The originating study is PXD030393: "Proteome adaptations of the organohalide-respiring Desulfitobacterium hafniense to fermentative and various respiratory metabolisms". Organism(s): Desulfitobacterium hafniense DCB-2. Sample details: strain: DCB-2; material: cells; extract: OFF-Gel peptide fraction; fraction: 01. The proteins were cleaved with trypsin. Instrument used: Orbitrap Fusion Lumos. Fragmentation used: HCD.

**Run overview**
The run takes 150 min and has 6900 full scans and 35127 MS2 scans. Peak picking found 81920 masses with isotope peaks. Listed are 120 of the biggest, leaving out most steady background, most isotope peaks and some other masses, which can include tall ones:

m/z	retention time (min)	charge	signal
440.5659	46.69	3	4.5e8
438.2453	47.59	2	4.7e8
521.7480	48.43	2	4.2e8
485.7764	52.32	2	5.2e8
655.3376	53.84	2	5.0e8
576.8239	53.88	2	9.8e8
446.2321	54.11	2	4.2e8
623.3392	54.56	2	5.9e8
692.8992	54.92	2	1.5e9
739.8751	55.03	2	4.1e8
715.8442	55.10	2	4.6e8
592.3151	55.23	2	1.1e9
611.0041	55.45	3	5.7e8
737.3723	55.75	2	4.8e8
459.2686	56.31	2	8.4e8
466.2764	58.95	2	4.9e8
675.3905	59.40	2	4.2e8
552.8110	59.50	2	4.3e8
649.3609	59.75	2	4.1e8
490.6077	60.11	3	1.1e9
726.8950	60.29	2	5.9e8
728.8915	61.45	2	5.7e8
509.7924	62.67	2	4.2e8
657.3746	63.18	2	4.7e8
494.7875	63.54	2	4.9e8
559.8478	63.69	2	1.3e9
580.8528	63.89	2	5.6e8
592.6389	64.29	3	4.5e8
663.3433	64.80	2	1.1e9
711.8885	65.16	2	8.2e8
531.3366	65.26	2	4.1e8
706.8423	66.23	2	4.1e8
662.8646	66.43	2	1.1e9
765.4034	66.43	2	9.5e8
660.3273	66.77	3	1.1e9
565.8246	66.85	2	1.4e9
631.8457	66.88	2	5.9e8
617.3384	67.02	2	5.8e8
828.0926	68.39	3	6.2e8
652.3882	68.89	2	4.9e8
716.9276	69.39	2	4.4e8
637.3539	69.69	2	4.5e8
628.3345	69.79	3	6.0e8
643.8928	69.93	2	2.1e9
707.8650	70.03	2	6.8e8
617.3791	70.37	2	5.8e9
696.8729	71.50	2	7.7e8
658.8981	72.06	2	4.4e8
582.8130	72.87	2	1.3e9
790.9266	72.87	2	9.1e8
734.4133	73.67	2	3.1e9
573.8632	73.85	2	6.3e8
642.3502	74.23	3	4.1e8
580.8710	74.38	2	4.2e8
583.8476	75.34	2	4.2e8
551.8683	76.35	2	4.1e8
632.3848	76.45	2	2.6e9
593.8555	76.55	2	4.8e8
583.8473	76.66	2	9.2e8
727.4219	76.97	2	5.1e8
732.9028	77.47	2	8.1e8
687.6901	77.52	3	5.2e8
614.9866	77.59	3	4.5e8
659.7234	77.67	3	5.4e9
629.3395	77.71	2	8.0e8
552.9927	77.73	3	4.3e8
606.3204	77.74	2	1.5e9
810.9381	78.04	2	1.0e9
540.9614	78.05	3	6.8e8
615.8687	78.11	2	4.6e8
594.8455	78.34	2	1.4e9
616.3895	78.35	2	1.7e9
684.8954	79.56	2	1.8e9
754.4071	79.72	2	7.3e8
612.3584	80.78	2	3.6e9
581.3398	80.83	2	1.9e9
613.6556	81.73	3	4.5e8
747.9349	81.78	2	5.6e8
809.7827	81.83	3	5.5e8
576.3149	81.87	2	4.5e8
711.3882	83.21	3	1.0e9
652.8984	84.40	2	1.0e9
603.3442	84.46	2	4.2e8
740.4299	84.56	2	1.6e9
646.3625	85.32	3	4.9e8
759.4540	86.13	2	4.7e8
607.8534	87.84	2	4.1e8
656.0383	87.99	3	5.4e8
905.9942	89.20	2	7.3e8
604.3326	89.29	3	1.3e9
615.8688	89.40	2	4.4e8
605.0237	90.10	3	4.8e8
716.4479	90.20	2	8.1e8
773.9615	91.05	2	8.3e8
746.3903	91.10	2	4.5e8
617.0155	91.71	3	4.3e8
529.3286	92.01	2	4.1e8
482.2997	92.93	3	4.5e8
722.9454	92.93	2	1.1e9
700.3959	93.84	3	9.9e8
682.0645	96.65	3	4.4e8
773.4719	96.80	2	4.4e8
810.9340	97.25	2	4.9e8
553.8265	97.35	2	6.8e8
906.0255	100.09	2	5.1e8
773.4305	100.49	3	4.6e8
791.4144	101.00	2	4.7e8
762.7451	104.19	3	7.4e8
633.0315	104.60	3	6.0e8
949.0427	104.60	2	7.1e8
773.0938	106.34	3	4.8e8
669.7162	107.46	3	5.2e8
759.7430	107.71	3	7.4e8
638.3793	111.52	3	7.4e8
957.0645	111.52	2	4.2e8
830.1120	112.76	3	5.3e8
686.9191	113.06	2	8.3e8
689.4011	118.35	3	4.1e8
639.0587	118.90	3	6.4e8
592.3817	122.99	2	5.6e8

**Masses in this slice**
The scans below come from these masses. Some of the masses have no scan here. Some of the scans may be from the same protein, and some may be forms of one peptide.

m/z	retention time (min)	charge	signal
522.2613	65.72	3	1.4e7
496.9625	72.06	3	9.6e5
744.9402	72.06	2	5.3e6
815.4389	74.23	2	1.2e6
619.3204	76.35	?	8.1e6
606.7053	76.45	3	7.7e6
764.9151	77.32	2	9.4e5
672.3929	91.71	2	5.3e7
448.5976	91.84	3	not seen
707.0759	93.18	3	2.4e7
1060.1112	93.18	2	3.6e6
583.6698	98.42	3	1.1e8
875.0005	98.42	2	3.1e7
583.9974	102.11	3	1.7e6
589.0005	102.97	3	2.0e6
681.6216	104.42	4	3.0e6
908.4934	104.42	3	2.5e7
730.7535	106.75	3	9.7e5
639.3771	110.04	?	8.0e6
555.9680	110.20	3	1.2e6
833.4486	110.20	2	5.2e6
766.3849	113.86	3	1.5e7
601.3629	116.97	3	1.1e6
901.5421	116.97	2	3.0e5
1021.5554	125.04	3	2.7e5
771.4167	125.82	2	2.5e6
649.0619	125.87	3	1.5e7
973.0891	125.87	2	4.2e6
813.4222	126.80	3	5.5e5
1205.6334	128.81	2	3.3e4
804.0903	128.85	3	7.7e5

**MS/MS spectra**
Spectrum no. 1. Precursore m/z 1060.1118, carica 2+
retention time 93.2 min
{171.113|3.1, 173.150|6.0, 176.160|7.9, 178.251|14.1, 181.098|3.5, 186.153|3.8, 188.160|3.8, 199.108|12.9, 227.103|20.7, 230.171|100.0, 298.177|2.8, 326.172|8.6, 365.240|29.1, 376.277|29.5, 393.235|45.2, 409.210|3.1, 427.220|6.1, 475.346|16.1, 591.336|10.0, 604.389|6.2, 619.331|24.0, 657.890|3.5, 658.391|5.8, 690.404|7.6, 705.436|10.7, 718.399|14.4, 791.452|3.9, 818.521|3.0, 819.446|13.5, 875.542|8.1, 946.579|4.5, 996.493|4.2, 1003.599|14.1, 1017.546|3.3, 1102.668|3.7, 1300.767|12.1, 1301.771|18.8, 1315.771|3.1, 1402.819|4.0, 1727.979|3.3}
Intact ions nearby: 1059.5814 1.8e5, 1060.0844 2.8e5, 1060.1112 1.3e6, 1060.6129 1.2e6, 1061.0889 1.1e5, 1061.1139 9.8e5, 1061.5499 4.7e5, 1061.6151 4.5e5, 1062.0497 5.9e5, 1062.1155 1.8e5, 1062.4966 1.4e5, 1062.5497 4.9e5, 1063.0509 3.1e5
Peak annotations:
- 230.171: whole tag
- 393.235: b1
- 376.277: y1
- 365.240: a1
- 619.331: b3
- 227.103: internal-PE
- 1301.771: y11 iso1
- 475.346: y2
- 718.399: b4
- 1003.599: y8
- 819.446: b5
- 199.108: internal-TP
- 1300.767: y11
- 705.436: y4
- 591.336: a3
- 326.172: internal-PEV
- 875.542: y6
- 690.404: a4
- 604.389: y3
- 427.220: internal-PEVT
- 946.579: y7
- 791.452: a5
- 1102.668: y9
- 181.098: internal-TP-18
- 1017.546: b7
- 171.113: internal-GI
- 818.521: y5
- 298.177: internal-VTP
Peptide candidates:
- (tmt)-YPEVTPTVGAGITEVK(tmt) [99%]

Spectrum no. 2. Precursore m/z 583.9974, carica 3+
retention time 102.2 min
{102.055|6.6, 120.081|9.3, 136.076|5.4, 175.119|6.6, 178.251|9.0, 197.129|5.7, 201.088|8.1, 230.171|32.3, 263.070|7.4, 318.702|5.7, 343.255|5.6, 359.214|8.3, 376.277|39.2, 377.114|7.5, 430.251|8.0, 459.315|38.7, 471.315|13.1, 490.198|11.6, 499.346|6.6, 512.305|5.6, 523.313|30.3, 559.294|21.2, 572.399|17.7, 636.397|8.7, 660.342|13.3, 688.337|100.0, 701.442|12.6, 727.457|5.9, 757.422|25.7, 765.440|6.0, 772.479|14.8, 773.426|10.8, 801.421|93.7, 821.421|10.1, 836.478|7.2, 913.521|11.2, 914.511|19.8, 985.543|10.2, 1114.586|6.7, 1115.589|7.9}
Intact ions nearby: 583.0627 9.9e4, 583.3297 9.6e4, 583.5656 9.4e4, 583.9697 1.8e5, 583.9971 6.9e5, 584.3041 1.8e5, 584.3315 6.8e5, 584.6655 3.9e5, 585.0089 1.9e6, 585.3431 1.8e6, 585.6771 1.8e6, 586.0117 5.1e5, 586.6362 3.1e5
Peak annotations:
- 688.337: b4
- 801.421: b5
- 376.277: y1
- 459.315: y2-64
- 230.171: whole tag
- 523.313: y2
- 559.294: b3
- 914.511: b6
- 572.399: y3-64
- 772.479: y5-64
- 660.342: a4
- 701.442: y4-64
- 773.426: a5
- 985.543: b7
- 636.397: y3
- 359.214: b1
- 201.088: internal-AE
- 430.251: b2
- 1115.589: b8 iso1
- 836.478: y5
- 1114.586: b8
- 102.055: imm(E)
- 765.440: y4
- 318.702: y3(2+)
Peptide candidates:
- (tmt)-EAEELIAQ(deam)IM(ox)K(tmt) [99%]

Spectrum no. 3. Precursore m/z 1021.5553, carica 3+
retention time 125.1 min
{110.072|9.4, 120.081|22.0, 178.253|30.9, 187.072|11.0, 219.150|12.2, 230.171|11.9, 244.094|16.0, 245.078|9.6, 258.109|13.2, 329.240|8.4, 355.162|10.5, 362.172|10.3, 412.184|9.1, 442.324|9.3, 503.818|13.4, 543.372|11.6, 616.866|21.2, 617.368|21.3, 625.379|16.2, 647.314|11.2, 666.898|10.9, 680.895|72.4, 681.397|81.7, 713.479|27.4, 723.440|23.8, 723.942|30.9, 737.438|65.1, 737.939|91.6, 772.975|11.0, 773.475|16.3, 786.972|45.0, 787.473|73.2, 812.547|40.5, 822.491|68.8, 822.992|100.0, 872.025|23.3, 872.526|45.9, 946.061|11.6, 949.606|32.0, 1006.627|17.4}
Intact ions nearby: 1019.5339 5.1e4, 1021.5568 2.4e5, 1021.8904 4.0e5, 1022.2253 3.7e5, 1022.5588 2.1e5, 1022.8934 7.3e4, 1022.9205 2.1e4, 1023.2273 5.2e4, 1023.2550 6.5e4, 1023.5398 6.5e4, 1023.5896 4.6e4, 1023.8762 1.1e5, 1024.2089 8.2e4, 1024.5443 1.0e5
Peak annotations:
- 822.992: b14(2+) iso1
- 737.939: b12(2+) iso1
- 681.397: b11(2+) iso1
- 787.473: b13(2+) iso1
- 680.895: b11(2+)
- 822.491: b14(2+)
- 737.438: b12(2+)
- 872.526: b15(2+) iso1
- 786.972: b13(2+)
- 812.547: b6
- 949.606: b7
- 713.479: b5
- 872.025: b15(2+)
- 120.081: imm(F)
- 617.368: b10(2+) iso1
- 616.866: b10(2+)
- 1006.627: b8
- 244.094: internal-GEG
- 503.818: b8(2+)
- 258.109: internal-EQ
- 230.171: whole tag
- 543.372: b3
- 187.072: internal-GE
- 355.162: internal-PEQ
- 362.172: internal-FVD
- 245.078: internal-DE
- 110.072: imm(H)
- 442.324: b2
- 412.184: internal-GPEQ
- 329.240: b1
Peptide candidates:
- (tmt)-VLTIGVHGPEQLVAVFVDEQAGEGVVNG [90%]

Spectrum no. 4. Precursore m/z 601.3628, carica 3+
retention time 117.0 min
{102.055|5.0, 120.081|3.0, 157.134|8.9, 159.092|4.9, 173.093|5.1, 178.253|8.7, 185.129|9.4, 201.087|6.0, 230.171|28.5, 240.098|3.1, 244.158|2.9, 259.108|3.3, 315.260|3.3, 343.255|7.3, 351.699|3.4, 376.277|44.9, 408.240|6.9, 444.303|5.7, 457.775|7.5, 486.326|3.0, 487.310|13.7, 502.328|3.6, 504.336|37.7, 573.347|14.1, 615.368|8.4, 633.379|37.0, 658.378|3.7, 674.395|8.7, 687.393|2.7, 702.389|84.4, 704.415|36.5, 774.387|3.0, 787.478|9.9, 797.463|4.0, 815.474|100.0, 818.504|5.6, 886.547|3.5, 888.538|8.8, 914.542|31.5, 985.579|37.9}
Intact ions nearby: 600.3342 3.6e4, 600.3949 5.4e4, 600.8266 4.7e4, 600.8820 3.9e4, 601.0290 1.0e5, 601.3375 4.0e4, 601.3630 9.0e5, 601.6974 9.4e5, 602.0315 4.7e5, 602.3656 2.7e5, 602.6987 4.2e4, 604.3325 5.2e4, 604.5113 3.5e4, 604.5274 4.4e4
Peak annotations:
- 815.474: b5
- 702.389: b4
- 376.277: y1
- 985.579: b7
- 504.336: y2
- 633.379: y3
- 704.415: y4
- 914.542: b6
- 230.171: whole tag
- 573.347: b3
- 487.310: y2-17
- 787.478: a5
- 185.129: internal-AL
- 157.134: internal-AL-28
- 888.538: y6
- 674.395: a4
- 615.368: y9(2+)
- 343.255: b1
- 201.087: internal-AE
- 444.303: b2
- 173.093: internal-AE-28
- 102.055: imm(E)
- 797.463: b5-18
- 886.547: a6
- 315.260: a1
- 486.326: y2-18
- 244.158: y2-17(2+)
- 687.393: y4-17
Peptide candidates:
- (tmt)-LTEELVALAEQK(tmt) [99%]

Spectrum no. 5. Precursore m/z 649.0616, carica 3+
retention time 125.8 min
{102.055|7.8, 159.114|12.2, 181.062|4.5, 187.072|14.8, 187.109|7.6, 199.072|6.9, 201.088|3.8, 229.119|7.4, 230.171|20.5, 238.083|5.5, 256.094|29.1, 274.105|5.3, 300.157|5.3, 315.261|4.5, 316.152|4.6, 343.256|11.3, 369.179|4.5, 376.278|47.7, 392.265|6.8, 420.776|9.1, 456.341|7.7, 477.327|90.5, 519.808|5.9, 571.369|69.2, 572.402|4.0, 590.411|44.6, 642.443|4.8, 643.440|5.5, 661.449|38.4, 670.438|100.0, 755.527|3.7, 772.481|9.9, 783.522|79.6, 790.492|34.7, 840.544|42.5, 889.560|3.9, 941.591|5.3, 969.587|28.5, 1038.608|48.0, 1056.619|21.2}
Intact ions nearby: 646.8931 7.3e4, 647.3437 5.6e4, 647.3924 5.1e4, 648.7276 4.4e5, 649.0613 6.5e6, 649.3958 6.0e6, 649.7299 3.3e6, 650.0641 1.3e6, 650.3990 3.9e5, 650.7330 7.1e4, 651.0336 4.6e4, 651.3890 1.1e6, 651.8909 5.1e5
Peak annotations:
- 670.438: b4
- 477.327: y2
- 783.522: b5
- 571.369: b3
- 1038.608: b8-18
- 376.278: y1
- 590.411: y3
- 840.544: b6
- 661.449: y4
- 790.492: y5
- 256.094: internal-GES-18
- 969.587: b7
- 1056.619: b8
- 230.171: whole tag
- 187.072: internal-GE
- 159.114: internal-SV-28
- 343.256: b1
- 772.481: y5-18
- 102.055: imm(E)
- 456.341: b2
- 187.109: internal-SV
- 229.119: internal-ID
- 643.440: y4-18
- 274.105: internal-GES
- 300.157: internal-LGE
- 941.591: a7
- 642.443: a4
- 316.152: internal-ESV
- 315.261: a1
- 572.402: y3-18
- 889.560: y6
- 201.088: internal-EA
- 755.527: a5
Peptide candidates:
- (tmt)-IIDVLGESVEALTK(tmt) [99%]

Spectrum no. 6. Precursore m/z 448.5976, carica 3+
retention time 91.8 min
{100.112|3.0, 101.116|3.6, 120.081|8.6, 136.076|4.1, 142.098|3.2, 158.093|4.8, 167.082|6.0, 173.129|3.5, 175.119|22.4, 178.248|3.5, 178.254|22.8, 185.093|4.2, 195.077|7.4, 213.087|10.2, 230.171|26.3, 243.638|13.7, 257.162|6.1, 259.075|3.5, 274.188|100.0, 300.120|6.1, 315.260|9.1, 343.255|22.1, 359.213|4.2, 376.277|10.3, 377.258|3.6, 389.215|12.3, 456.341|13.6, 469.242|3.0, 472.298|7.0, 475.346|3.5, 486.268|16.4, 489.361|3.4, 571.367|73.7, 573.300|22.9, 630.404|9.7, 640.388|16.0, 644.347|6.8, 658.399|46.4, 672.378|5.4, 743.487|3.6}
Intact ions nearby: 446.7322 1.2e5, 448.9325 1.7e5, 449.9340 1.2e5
Peak annotations:
- 274.188: y2
- 571.367: b3
- 658.399: b4
- 230.171: whole tag
- 573.300: y5
- 175.119: y1
- 343.255: b1
- 486.268: y4
- 640.388: b4-18
- 243.638: y4(2+)
- 456.341: b2
- 389.215: y3
- 213.087: internal-PD
- 630.404: a4
- 315.260: a1
- 300.120: internal-SPD
- 257.162: y2-17
- 167.082: internal-SP-18
- 158.093: y1-17
- 185.093: internal-SP
- 469.242: y4-17
Peptide candidates:
- (tmt)-LLDSISPDVR [99%]

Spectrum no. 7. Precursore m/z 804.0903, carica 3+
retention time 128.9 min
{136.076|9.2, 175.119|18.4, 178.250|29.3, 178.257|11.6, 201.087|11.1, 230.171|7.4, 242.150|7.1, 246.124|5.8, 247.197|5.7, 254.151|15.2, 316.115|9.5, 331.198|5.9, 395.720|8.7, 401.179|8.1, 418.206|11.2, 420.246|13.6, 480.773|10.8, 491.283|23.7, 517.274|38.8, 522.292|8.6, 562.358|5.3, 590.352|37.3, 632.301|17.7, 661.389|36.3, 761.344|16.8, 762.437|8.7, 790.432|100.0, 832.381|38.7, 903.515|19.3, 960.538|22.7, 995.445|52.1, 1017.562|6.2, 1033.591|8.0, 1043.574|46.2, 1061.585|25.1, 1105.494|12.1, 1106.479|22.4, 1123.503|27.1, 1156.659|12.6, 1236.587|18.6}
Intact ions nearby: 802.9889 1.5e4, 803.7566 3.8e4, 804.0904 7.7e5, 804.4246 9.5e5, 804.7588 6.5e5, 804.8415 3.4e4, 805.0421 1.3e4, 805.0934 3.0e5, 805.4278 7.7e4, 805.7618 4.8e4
Peak annotations:
- 790.432: b5
- 995.445: y8
- 1043.574: b8-18
- 517.274: y4
- 832.381: y7
- 590.352: b3
- 661.389: b4
- 1123.503: y9
- 1061.585: b8
- 491.283: b2
- 960.538: b7
- 1106.479: y9-17
- 903.515: b6
- 1236.587: y10
- 175.119: y1
- 632.301: y5
- 761.344: y6
- 420.246: b1
- 1156.659: b9-18
- 1105.494: y9-18
- 418.206: y3
- 201.087: internal-AE
- 316.115: internal-AED
- 136.076: imm(Y)
- 762.437: a5
- 401.179: y3-17
- 1033.591: a8
- 230.171: whole tag
- 242.150: internal-IQ
- 562.358: a3
Peptide candidates:
- (tmt)-W(kyn)AVAELGTLIQYAEDVNER [90%]

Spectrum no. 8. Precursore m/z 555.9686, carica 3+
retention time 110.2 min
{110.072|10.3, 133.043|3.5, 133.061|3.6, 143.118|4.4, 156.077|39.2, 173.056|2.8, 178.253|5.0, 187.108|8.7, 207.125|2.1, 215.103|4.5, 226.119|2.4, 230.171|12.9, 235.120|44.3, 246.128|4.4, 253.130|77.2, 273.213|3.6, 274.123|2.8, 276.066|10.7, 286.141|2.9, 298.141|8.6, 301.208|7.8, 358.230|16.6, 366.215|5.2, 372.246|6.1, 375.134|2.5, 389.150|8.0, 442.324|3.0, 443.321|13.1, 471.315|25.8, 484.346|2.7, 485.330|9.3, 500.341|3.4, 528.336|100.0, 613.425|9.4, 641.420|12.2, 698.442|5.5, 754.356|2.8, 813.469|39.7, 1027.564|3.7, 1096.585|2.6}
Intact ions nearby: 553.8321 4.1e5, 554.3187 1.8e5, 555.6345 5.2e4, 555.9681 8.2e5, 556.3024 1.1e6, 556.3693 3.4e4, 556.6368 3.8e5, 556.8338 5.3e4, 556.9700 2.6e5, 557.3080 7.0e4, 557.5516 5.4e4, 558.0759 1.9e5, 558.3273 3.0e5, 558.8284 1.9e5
Peak annotations:
- 528.336: b4
- 253.130: y2
- 235.120: y2-18
- 813.469: b7
- 156.077: y1
- 471.315: b3
- 358.230: b2
- 443.321: a3
- 230.171: whole tag
- 641.420: b5
- 276.066: internal-DC(cam)
- 110.072: imm(H)
- 613.425: a5
- 187.108: internal-DV-28
- 389.150: internal-DC(cam)L
- 301.208: b1
- 698.442: b6
- 366.215: y3
- 215.103: internal-DV
- 246.128: internal-C(cam)L-28
- 1027.564: b9
- 273.213: a1
- 133.043: imm(C(cam))
- 500.341: a4
- 286.141: internal-IGD
- 274.123: internal-C(cam)L
- 754.356: y6
- 173.056: internal-GD
- 375.134: internal-VDC(cam)
Peptide candidates:
- (tmt)-AGLGIGDVDC(cam)LIPH [99%]

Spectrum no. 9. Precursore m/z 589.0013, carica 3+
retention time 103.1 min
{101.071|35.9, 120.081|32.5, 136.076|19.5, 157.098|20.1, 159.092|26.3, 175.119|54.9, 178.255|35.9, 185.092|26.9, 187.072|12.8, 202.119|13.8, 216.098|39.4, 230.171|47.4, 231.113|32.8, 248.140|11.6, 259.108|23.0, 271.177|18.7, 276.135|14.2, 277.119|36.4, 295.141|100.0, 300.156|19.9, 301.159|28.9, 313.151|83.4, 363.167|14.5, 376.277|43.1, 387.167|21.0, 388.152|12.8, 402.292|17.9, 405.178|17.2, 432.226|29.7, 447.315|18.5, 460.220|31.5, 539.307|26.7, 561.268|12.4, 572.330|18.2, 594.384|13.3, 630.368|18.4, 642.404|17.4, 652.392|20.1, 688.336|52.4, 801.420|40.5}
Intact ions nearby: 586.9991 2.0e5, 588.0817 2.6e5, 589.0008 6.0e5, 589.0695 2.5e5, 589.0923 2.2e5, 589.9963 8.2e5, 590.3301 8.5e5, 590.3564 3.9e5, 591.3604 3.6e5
Against scan 2, this peptide measures about 15.01 Da heavier. Recurring here: scan 2's b4, b5 and y1.
Peak annotations:
- 688.336: b4
- 230.171: whole tag
- 376.277: y1
- 801.420: b5
- 101.071: imm(Q)
- 539.307: y2
- 652.392: y3
Peptide candidates:
- (tmt)-EAEELIAQIM(diox)K(tmt) [90%]

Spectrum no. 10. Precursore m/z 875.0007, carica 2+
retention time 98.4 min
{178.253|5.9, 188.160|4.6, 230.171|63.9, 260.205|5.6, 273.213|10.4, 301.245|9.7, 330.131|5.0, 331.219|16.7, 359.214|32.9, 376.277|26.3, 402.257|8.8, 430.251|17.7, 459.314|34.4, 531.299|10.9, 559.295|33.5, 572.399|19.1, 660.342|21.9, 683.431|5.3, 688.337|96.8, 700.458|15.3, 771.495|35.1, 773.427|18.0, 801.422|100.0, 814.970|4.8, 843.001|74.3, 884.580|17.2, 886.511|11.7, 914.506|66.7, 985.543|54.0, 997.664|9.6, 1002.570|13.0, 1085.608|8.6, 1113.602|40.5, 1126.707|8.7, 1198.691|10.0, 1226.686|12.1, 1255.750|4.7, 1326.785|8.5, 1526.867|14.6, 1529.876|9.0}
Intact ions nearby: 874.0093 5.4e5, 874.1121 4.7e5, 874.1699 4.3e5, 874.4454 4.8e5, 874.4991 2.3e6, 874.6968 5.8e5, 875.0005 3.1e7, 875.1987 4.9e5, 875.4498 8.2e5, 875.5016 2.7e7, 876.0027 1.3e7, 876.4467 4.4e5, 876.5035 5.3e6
Relative to scan 2, the neutral mass is about 0.98 Da lighter. Recurring here: that scan's b1, b2, b3, b4, b5, b6, b7 and y1. Moved by the same mass: that scan's b8 to 1113.602.
Peak annotations:
- 801.422: b5
- 688.337: b4
- 843.001: precursor-64(2+)
- 914.506: b6
- 230.171: whole tag
- 985.543: b7
- 1113.602: b8
- 771.495: y5-64
- 459.314: y2-64
- 559.295: b3
- 359.214: b1
- 376.277: y1
- 660.342: a4
- 572.399: y3-64
- 773.427: a5
- 430.251: b2
- 884.580: y6-64
- 331.219: a1
- 700.458: y4-64
- 1226.686: b9
- 886.511: a6
- 531.299: a3
- 1198.691: a9
- 997.664: y7-64
- 402.257: a2
- 1126.707: y8-64
- 1085.608: a8
- 1326.785: y10-64
- 330.131: internal-AEE
- 1255.750: y9-64
Peptide candidates:
- (tmt)-EAEELIAQIM(ox)K(tmt) [99%]

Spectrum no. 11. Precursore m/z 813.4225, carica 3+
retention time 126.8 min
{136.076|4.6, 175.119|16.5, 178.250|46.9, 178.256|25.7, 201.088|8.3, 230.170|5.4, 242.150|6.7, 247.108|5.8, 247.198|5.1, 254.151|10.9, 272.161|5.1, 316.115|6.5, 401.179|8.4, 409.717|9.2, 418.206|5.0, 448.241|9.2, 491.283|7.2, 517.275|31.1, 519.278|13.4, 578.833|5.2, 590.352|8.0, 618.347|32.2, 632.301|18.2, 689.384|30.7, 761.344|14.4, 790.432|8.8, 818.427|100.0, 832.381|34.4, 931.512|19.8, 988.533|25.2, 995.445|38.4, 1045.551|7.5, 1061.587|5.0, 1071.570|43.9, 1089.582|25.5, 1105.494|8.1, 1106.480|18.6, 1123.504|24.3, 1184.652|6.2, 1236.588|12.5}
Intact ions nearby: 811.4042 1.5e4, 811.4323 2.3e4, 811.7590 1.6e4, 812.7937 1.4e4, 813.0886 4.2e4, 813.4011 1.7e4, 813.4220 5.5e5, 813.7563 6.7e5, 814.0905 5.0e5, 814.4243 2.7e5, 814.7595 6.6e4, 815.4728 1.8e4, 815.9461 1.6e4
Compared with scan 7, the neutral mass is about 28.00 Da heavier. The peaks in common include scan 7's y3, y4, y5, y6, y7, y8, y9 and y10. Moved by the same mass: scan 7's b1 to 448.241, b2 to 519.278, b3 to 618.347, b4 to 689.384, b5 to 818.427.
Peak annotations:
- 818.427: b5
- 1071.570: b8-18
- 995.445: y8
- 832.381: y7
- 618.347: b3
- 517.275: y4
- 689.384: b4
- 1089.582: b8
- 988.533: b7
- 1123.504: y9
- 931.512: b6
- 1106.480: y9-17
- 632.301: y5
- 175.119: y1
- 761.344: y6
- 519.278: b2
- 1236.588: y10
- 254.151: internal-LGT-18
- 448.241: b1
- 790.432: a5
- 401.179: y3-17
- 201.088: internal-AE
- 1105.494: y9-18
- 590.352: a3
- 491.283: a2
- 242.150: internal-IQ
- 316.115: internal-AED
- 1184.652: b9-18
- 230.170: whole tag
- 272.161: internal-LGT
- 418.206: y3
- 1061.587: a8
- 136.076: imm(Y)
Peptide candidates:
- (tmt)-W(diox)AVAELGTLIQYAEDVNER [90%]

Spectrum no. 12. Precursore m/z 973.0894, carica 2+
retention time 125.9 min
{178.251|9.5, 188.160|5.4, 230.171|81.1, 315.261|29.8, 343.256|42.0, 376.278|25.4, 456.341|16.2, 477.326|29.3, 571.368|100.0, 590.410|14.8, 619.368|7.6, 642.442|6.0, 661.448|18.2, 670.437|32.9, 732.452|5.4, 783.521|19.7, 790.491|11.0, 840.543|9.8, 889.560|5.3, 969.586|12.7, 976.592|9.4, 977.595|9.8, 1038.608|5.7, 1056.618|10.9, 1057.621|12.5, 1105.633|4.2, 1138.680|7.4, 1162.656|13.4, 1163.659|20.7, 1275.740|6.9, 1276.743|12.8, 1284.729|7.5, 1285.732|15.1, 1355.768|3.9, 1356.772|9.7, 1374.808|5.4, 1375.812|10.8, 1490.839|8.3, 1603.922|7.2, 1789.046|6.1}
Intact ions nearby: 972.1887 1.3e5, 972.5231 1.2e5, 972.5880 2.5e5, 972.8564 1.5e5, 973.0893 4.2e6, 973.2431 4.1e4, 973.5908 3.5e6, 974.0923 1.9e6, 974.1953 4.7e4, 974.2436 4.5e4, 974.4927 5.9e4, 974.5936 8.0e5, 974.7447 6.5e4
The same neutral mass as scan 5, in a different charge state and at about the same time. Recurring here: that scan's b7, b8, y1, y2, y3, y4, y5 and y6.
Peak annotations:
- 571.368: b3
- 230.171: whole tag
- 343.256: b1
- 670.437: b4
- 315.261: a1
- 477.326: y2
- 376.278: y1
- 783.521: b5
- 661.448: y4
- 456.341: b2
- 590.410: y3
- 1162.656: y9
- 969.586: b7
- 1057.621: b8 iso1
- 790.491: y5
- 1056.618: b8
- 840.543: b6
- 977.595: y7 iso1
- 976.592: y7
- 1284.729: b10
- 1275.740: y10
- 642.442: a4
- 1038.608: b8-18
- 1374.808: y11
- 889.560: y6
- 1105.633: y8
- 1355.768: b11
Peptide candidates:
- (tmt)-IIDVLGESVEALTK(tmt) [99%]

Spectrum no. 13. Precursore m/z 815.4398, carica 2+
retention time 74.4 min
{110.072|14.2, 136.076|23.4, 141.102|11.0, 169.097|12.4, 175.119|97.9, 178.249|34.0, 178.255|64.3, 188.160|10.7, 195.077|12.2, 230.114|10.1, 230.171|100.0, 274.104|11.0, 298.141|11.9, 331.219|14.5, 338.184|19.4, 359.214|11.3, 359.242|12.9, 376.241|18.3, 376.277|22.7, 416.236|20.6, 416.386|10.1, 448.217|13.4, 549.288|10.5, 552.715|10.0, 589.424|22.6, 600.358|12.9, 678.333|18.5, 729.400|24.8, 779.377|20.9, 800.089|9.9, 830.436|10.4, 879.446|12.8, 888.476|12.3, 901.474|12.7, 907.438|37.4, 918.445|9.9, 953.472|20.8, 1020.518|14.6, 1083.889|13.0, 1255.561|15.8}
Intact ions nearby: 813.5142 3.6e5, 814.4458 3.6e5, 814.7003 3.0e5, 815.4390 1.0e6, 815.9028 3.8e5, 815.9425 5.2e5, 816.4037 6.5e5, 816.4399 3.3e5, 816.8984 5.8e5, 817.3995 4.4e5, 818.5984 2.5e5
Peak annotations:
- 230.171: whole tag
- 175.119: y1
- 729.400: b5
- 416.236: b2
- 600.358: b4
- 359.242: y3
- 901.474: y9
- 298.141: internal-PAE
- 830.436: y8
Peptide candidates:
- (tmt)-GEALEASSPAELAR [85%]

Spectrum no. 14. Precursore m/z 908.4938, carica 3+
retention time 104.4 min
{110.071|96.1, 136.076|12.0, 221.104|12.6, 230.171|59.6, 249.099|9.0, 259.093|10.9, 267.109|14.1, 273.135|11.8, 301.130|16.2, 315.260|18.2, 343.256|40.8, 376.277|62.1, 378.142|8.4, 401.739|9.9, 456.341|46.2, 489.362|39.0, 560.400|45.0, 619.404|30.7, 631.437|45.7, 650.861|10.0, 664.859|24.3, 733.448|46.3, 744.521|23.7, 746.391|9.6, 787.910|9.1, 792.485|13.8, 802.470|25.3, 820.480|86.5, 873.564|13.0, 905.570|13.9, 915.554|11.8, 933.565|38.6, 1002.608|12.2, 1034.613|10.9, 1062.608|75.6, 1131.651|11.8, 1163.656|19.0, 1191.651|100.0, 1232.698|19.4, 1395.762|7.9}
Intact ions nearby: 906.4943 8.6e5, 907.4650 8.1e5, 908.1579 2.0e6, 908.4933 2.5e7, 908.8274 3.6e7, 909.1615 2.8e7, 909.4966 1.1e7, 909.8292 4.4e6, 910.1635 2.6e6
Peak annotations:
- 1191.651: b8
- 110.071: imm(H)
- 820.480: b5
- 1062.608: b7
- 376.277: y1
- 230.171: whole tag
- 733.448: b4
- 456.341: b2
- 631.437: y4
- 560.400: y3
- 343.256: b1
- 489.362: y2
- 933.565: b6
- 619.404: b3
- 802.470: b5-18
- 664.859: b9(2+)
- 744.521: y5
- 1232.698: y9
- 1163.656: a8
- 315.260: a1
- 301.130: internal-HY
- 267.109: internal-EH
- 905.570: a6
- 792.485: a5
- 873.564: y6
- 1002.608: y7
- 136.076: imm(Y)
- 273.135: internal-HY-28
- 1131.651: y8
- 915.554: b6-18
- 1034.613: a7
- 259.093: internal-EE
- 746.391: b10(2+)
- 787.910: b11-18(2+)
- 249.099: internal-EH-18
- 1395.762: y10
Peptide candidates:
- (tmt)-LIYNSIEEHYTEEELAAIK(tmt) [99%]

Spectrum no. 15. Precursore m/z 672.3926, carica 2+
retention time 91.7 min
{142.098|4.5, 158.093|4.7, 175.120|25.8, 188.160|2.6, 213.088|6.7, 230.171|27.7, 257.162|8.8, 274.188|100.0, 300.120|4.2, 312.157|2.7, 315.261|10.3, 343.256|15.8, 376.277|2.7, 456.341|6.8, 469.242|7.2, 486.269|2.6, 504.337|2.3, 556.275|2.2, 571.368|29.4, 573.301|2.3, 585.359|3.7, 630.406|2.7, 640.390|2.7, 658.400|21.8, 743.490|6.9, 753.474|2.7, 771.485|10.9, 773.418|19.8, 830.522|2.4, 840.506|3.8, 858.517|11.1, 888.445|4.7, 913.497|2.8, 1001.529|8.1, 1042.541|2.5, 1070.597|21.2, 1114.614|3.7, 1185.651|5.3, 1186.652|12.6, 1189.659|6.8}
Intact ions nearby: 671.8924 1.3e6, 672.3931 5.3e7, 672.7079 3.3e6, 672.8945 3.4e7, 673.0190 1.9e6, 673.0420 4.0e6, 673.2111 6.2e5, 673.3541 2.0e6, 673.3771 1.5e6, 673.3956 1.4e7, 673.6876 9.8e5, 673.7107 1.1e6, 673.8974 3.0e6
The same neutral mass as scan 6, at another charge and at about the same time. Recurring here: that scan's b1, b2, b3, b4, y1, y2, y4 and y5.
Peak annotations:
- 274.188: y2
- 571.368: b3
- 230.171: whole tag
- 175.120: y1
- 658.400: b4
- 1070.597: b8
- 773.418: y7
- 343.256: b1
- 858.517: b6
- 771.485: b5
- 315.261: a1
- 257.162: y2-17
- 1001.529: y9
- 469.242: y4-17
- 743.490: a5
- 456.341: b2
- 213.088: internal-PD
- 158.093: y1-17
- 888.445: y8
- 300.120: internal-SPD
- 840.506: b6-18
- 640.390: b4-18
- 312.157: internal-PDV
- 630.406: a4
- 753.474: b5-18
- 486.269: y4
- 830.522: a6
- 573.301: y5
- 556.275: y5-17
Peptide candidates:
- (tmt)-LLDSISPDVR [99%]

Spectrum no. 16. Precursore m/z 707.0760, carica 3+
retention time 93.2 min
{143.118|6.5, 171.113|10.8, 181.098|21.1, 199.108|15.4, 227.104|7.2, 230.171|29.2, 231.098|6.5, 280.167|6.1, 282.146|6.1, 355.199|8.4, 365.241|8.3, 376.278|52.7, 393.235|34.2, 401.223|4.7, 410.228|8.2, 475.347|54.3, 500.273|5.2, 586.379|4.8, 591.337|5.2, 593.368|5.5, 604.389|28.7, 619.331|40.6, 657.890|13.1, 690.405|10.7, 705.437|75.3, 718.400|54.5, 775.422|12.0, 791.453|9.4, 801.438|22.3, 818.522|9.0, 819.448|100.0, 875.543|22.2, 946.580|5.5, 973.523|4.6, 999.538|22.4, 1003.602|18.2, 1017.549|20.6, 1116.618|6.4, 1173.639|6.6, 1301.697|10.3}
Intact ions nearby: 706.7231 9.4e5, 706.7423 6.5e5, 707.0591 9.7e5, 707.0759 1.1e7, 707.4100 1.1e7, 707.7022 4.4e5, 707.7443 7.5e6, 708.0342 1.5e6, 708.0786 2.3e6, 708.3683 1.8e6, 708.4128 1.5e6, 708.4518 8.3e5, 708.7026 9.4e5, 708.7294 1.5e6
Same neutral mass as scan 1, at another charge and at about the same time. Shared peaks include that scan's y1, y2, y3, y4, y5, y6, y7 and y8.
Peak annotations:
- 819.448: b5
- 705.437: y4
- 718.400: b4
- 475.347: y2
- 376.278: y1
- 619.331: b3
- 393.235: b1
- 230.171: whole tag
- 604.389: y3
- 999.538: b7-18
- 801.438: b5-18
- 875.543: y6
- 181.098: internal-TP-18
- 1017.549: b7
- 1003.602: y8
- 199.108: internal-TP
- 171.113: internal-GI
- 690.405: a4
- 1301.697: b11
- 791.453: a5
- 818.522: y5
- 355.199: internal-PTVG
- 365.241: a1
- 227.104: internal-PE
- 1173.639: b9
- 143.118: internal-GI-28
- 231.098: internal-TE
- 1116.618: b8
- 946.580: y7
- 591.337: a3
- 586.379: y3-18
Peptide candidates:
- (tmt)-YPEVTPTVGAGITEVK(tmt) [99%]

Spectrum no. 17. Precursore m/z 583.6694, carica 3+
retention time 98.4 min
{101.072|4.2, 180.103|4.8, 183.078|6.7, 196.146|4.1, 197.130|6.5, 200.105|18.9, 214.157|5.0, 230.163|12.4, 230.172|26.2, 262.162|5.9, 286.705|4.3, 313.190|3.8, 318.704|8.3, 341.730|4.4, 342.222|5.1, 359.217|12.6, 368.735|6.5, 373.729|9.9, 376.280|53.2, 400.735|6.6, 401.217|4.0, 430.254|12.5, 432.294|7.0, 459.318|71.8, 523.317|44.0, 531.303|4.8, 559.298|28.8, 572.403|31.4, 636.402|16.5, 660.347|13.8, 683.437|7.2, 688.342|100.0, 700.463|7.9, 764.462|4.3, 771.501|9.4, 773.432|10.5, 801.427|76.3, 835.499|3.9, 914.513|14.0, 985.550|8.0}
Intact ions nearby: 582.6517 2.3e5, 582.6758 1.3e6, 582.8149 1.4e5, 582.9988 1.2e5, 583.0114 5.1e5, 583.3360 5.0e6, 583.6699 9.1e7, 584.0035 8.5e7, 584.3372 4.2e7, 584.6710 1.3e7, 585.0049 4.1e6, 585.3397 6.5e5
Same neutral mass as scan 10, in a different charge state and at about the same time. The peaks in common include scan 10's b1, b2, b3, b4, b5, b6, b7 and y1.
Peak annotations:
- 688.342: b4
- 801.427: b5
- 459.318: y2-64
- 376.280: y1
- 523.317: y2
- 572.403: y3-64
- 559.298: b3
- 230.172: whole tag
- 200.105: internal-AQ
- 636.402: y3
- 914.513: b6
- 660.347: a4
- 359.217: b1
- 430.254: b2
- 230.163: y2-64(2+)
- 773.432: a5
- 771.501: y5-64
- 318.704: y3(2+)
- 985.550: b7
- 700.463: y4-64
- 262.162: y2(2+)
- 531.303: a3
- 286.705: y3-64(2+)
- 764.462: y4
- 101.072: imm(Q)
- 835.499: y5
- 313.190: internal-IAQ
Peptide candidates:
- (tmt)-EAEELIAQIM(ox)K(tmt) [99%]

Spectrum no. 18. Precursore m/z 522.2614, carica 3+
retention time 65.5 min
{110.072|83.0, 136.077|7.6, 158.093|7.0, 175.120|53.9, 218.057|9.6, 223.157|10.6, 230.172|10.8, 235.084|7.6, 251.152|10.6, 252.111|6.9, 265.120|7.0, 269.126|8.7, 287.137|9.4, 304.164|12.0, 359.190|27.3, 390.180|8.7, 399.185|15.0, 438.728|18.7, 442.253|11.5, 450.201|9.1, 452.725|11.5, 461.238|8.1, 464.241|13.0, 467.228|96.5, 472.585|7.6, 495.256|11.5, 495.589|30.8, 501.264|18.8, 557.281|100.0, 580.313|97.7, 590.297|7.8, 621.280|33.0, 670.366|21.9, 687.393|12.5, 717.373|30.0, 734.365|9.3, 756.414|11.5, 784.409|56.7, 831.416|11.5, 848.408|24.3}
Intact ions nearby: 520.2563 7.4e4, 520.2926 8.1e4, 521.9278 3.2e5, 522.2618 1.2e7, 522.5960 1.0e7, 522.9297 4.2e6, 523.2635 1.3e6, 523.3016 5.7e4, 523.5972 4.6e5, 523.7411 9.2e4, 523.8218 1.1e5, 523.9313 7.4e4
Peak annotations:
- 557.281: b3-64
- 580.313: y4
- 467.228: y3
- 110.072: imm(H)
- 784.409: b5-64
- 175.120: y1
- 621.280: b3
- 717.373: y5
- 359.190: y5(2+)
- 848.408: b5
- 670.366: b4-64
- 464.241: y7-17(2+)
- 304.164: y2
- 442.253: b2-64
- 831.416: y6
- 230.172: whole tag
- 251.152: internal-HL
- 223.157: internal-HL-28
- 287.137: y2-17
- 734.365: b4
- 450.201: y3-17
- 136.077: imm(Y)
- 158.093: y1-17
- 252.111: internal-NH
Peptide candidates:
- (tmt)-M(ox)EDLNHLYER [99%]

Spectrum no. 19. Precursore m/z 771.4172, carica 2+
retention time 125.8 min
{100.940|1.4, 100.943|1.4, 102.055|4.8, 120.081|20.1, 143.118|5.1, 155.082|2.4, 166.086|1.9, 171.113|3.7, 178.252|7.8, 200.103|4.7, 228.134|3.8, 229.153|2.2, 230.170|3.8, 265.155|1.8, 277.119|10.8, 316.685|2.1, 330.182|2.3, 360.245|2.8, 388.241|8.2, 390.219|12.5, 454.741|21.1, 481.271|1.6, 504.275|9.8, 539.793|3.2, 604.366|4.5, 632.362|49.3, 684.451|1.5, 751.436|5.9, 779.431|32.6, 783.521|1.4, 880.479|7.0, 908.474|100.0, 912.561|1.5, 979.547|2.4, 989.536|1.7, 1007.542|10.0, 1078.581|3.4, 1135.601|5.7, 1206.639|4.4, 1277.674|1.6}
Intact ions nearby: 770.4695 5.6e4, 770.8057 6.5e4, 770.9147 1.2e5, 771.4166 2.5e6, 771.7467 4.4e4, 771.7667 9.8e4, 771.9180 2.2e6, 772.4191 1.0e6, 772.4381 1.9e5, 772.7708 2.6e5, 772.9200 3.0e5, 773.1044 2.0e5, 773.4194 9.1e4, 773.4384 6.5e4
Peak annotations:
- 908.474: b6
- 632.362: b4
- 779.431: b5
- 120.081: imm(F)
- 277.119: internal-FE
- 1007.542: b7
- 388.241: b2
- 880.479: a6
- 751.436: a5
- 1135.601: b9
- 143.118: internal-VA-28
- 102.055: imm(E)
- 200.103: internal-AGA
- 604.366: a4
- 1206.639: b10
- 230.170: whole tag
- 228.134: internal-VAG
- 171.113: internal-VA
- 1078.581: b8
- 360.245: a2
- 979.547: a7
- 166.086: y1
- 265.155: y2
- 989.536: b7-18
- 1277.674: b11
Peptide candidates:
- (tmt)-GTPFFEVAGAAVF [99%]

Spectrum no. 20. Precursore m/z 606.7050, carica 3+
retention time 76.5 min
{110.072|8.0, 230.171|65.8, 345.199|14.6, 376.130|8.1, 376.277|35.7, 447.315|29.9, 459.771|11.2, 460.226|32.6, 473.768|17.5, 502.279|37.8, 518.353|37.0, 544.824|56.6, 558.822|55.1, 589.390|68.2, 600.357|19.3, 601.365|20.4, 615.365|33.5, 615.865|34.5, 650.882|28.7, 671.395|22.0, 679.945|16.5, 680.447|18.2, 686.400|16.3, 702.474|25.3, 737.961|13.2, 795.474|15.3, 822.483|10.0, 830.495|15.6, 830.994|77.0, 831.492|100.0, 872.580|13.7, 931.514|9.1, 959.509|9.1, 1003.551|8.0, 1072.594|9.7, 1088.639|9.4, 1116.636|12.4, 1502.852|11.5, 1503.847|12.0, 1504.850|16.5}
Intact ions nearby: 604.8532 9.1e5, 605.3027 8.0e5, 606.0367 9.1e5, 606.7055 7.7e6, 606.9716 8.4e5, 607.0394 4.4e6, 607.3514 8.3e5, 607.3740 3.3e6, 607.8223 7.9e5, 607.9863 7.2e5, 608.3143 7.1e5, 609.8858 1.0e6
Peak annotations:
- 589.390: y4
- 230.171: whole tag
- 558.822: b6(2+)
- 502.279: b5(2+)
- 518.353: y3
- 376.277: y1
- 615.865: b7(2+) iso1
- 615.365: b7(2+)
- 460.226: b2
- 447.315: y2
- 650.882: b8(2+)
- 702.474: y5
- 680.447: y9(2+) iso1
- 473.768: b4(2+)
- 679.945: y9(2+)
- 686.400: b9(2+)
- 345.199: b1
- 872.580: y7
- 1116.636: b6
- 1088.639: a6
- 1003.551: b5
Peptide candidates:
- (tmt)-DDK(tmt)EGLIAAAK(tmt) [99%]

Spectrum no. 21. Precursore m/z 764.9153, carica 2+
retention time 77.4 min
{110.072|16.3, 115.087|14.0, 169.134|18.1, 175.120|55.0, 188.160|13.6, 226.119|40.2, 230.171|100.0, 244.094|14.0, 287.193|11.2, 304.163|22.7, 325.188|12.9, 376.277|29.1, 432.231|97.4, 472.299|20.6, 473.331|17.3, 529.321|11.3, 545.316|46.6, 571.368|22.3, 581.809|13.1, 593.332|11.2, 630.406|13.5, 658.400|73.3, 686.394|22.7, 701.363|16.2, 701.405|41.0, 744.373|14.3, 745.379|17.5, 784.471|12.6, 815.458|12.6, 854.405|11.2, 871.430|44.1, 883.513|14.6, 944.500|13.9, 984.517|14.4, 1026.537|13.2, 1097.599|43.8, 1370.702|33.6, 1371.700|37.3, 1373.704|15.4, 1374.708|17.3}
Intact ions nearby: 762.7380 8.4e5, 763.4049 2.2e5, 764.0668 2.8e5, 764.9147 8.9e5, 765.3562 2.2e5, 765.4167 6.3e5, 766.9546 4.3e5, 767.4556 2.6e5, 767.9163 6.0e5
Peak annotations:
- 230.171: whole tag
- 432.231: b2
- 658.400: b4
- 175.120: y1
- 545.316: b3
- 871.430: y7
- 1097.599: y9
- 304.163: y2
- 883.513: b6
- 984.517: y8
- 630.406: a4
- 325.188: internal-PQV
- 854.405: y7-17
Peptide candidates:
- (tmt)-SDILPQVNEER [99%]

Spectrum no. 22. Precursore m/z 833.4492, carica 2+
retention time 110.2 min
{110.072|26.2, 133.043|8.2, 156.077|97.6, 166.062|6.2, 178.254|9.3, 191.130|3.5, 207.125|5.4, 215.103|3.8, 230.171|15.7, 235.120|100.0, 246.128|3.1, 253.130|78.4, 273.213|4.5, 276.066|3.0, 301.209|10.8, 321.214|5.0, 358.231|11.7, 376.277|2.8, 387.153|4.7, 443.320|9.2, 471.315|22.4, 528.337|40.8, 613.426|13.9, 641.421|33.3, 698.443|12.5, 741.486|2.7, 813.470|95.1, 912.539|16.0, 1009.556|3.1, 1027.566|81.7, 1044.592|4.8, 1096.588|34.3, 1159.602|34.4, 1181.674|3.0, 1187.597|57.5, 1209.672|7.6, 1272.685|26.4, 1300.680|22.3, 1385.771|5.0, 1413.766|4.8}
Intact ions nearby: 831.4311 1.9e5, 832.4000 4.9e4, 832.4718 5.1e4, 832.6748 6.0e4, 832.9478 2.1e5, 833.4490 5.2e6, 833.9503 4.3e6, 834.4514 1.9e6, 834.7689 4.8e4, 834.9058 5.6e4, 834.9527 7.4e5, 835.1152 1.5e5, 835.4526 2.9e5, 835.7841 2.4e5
The same neutral mass as scan 8, at another charge and at about the same time. Recurring here: that scan's b3, b4, b5, b6, b7, b9, y1 and y2.
Peak annotations:
- 235.120: y2-18
- 156.077: y1
- 813.470: b7
- 1027.566: b9
- 253.130: y2
- 1187.597: b10
- 528.337: b4
- 1159.602: a10
- 641.421: b5
- 1272.685: a11
- 110.072: imm(H)
- 471.315: b3
- 1300.680: b11
- 912.539: b8
- 230.171: whole tag
- 613.426: a5
- 698.443: b6
- 358.231: b2
- 301.209: b1
- 443.320: a3
- 133.043: imm(C(cam))
- 1385.771: a12
- 1413.766: b12
- 387.153: internal-GDVD
- 273.213: a1
- 215.103: internal-DV
- 1009.556: b9-18
- 276.066: internal-DC(cam)
Peptide candidates:
- (tmt)-AGLGIGDVDC(cam)LIPH [99%]

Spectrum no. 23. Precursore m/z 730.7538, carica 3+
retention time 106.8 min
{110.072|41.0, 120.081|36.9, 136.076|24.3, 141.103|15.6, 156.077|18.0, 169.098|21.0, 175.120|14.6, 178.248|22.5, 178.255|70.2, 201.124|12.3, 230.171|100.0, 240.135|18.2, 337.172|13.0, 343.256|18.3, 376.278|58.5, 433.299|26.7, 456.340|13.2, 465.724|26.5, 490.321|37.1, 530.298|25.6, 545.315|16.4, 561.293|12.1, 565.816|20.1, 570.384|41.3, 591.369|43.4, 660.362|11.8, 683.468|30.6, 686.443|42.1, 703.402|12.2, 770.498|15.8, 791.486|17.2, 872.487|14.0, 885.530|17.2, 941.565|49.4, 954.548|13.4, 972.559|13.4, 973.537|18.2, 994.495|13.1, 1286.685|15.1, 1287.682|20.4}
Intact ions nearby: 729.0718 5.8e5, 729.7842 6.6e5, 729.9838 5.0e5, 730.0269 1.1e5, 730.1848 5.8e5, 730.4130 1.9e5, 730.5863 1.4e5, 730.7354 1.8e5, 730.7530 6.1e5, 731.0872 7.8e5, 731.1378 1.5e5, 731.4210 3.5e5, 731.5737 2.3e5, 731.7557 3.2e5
Peak annotations:
- 230.171: whole tag
- 376.278: y1
- 591.369: y4
- 686.443: y5-18
- 570.384: b3
- 490.321: y3
- 683.468: b4
- 433.299: y2
- 530.298: y9-17(2+)
- 1287.682: b11 iso1
- 565.816: y10-17(2+)
- 343.256: b1
- 885.530: b6
- 791.486: y6
- 770.498: b5
- 1286.685: b11
- 954.548: b7-18
- 972.559: b7
- 456.340: b2
- 201.124: internal-LS
Peptide candidates:
- (tmt)-LLNLSDSAAGDISLTGGK(tmt) [99%]

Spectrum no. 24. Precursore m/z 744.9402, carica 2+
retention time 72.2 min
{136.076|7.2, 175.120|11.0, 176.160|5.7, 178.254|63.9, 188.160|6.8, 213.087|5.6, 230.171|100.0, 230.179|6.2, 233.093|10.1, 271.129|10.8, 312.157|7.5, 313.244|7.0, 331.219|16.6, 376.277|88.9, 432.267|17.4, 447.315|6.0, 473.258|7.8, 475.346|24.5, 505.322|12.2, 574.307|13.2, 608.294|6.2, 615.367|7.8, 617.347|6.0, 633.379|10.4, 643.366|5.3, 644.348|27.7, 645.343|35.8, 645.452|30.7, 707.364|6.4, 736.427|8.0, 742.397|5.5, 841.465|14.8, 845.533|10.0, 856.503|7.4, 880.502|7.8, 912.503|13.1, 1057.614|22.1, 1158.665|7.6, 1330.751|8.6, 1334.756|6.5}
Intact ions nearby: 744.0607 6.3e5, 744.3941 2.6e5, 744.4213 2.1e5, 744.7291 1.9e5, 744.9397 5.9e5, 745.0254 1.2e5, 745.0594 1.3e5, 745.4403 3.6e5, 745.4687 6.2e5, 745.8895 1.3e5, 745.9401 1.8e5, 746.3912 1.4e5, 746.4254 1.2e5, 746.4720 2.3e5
Peak annotations:
- 230.171: whole tag
- 376.277: y1
- 644.348: b4
- 1057.614: y7
- 432.267: b2
- 331.219: b1
- 505.322: y2
- 633.379: y3
- 845.533: y5
- 736.427: precursor-17(2+)
- 615.367: y3-18
- 1158.665: y8
- 312.157: internal-PDV
- 856.503: b6
Peptide candidates:
- (tmt)-TTPDVIQEK(tmt) [99%]

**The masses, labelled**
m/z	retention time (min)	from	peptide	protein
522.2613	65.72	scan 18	(tmt)-M(ox)EDLNHLYER	LUD domain-containing protein (B8G046)
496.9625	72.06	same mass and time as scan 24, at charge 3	(tmt)-TTPDVIQEK(tmt)	4Fe-4S ferredoxin iron-sulfur binding domain protein (B8FTM0)
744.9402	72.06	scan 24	(tmt)-TTPDVIQEK(tmt)	4Fe-4S ferredoxin iron-sulfur binding domain protein (B8FTM0)
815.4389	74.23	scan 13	(tmt)-GEALEASSPAELAR	Pyruvate phosphate dikinase PEP/pyruvate-binding (B8G2G2)
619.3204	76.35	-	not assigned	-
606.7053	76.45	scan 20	(tmt)-DDK(tmt)EGLIAAAK(tmt)	mtgA
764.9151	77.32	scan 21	(tmt)-SDILPQVNEER	4Fe-4S ferredoxin iron-sulfur binding domain protein (B8FTM0)
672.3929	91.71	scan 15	(tmt)-LLDSISPDVR	mtgA
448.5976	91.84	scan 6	(tmt)-LLDSISPDVR	mtgA
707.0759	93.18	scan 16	(tmt)-YPEVTPTVGAGITEVK(tmt)	LUD domain-containing protein (B8G046)
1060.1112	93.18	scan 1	(tmt)-YPEVTPTVGAGITEVK(tmt)	LUD domain-containing protein (B8G046)
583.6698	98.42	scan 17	(tmt)-EAEELIAQIM(ox)K(tmt)	LUD domain-containing protein (B8G046)
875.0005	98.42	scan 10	(tmt)-EAEELIAQIM(ox)K(tmt)	LUD domain-containing protein (B8G046)
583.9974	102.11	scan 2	(tmt)-EAEELIAQ(deam)IM(ox)K(tmt)	LUD domain-containing protein (B8G046)
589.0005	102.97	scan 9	(tmt)-EAEELIAQIM(diox)K(tmt)	LUD domain-containing protein (B8G046)
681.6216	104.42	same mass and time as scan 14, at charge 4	(tmt)-LIYNSIEEHYTEEELAAIK(tmt)	mtgA
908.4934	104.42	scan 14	(tmt)-LIYNSIEEHYTEEELAAIK(tmt)	mtgA
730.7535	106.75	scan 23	(tmt)-LLNLSDSAAGDISLTGGK(tmt)	Pyruvate phosphate dikinase PEP/pyruvate-binding (B8G2G2)
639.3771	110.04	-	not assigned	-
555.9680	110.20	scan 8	(tmt)-AGLGIGDVDC(cam)LIPH	fabH
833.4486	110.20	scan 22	(tmt)-AGLGIGDVDC(cam)LIPH	fabH
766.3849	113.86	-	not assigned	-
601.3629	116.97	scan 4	(tmt)-LTEELVALAEQK(tmt)	Pyruvate phosphate dikinase PEP/pyruvate-binding (B8G2G2)
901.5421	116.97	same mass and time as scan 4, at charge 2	(tmt)-LTEELVALAEQK(tmt)	Pyruvate phosphate dikinase PEP/pyruvate-binding (B8G2G2)
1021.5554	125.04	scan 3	(tmt)-VLTIGVHGPEQLVAVFVDEQAGEGVVNG	LUD domain-containing protein (B8G046)
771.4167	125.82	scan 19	(tmt)-GTPFFEVAGAAVF	mtgA
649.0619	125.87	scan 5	(tmt)-IIDVLGESVEALTK(tmt)	mtgA
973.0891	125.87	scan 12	(tmt)-IIDVLGESVEALTK(tmt)	mtgA
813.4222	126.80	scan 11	(tmt)-W(diox)AVAELGTLIQYAEDVNER	LUD domain-containing protein (B8G046)
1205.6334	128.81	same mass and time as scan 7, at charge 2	(tmt)-W(kyn)AVAELGTLIQYAEDVNER	LUD domain-containing protein (B8G046)
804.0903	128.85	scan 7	(tmt)-W(kyn)AVAELGTLIQYAEDVNER	LUD domain-containing protein (B8G046)

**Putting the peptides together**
- Scans 1, 2, 3, 7, 9, 10, 11, 16, 17 and 18: 5 peptides of LUD domain-containing protein (Dhaf_3084, B8G046). These scans cover residues 1-10, 30-40, 76-110 and 164-191 of its 191 residues.
- Scans 4, 13 and 23: 3 peptides of Pyruvate phosphate dikinase PEP/pyruvate-binding (Dhaf_3294, B8G2G2). These scans cover residues 4-21, 59-72 and 604-615 of its 837 residues.
- Scans 5, 6, 12, 14, 15, 19 and 20: 5 peptides of [methyl-Co(III) glycine betaine-specific corrinoid protein]--tetrahydrofolate methyltransferase (mtgA, Q24SP6). These scans cover residues 73-86, 100-109, 126-144, 174-184 and 239-251 of its 306 residues.
- Scans 21 and 24: 2 peptides of 4Fe-4S ferredoxin iron-sulfur binding domain protein (Dhaf_4103, B8FTM0). These scans cover residues 184-194 and 244-252 of its 367 residues.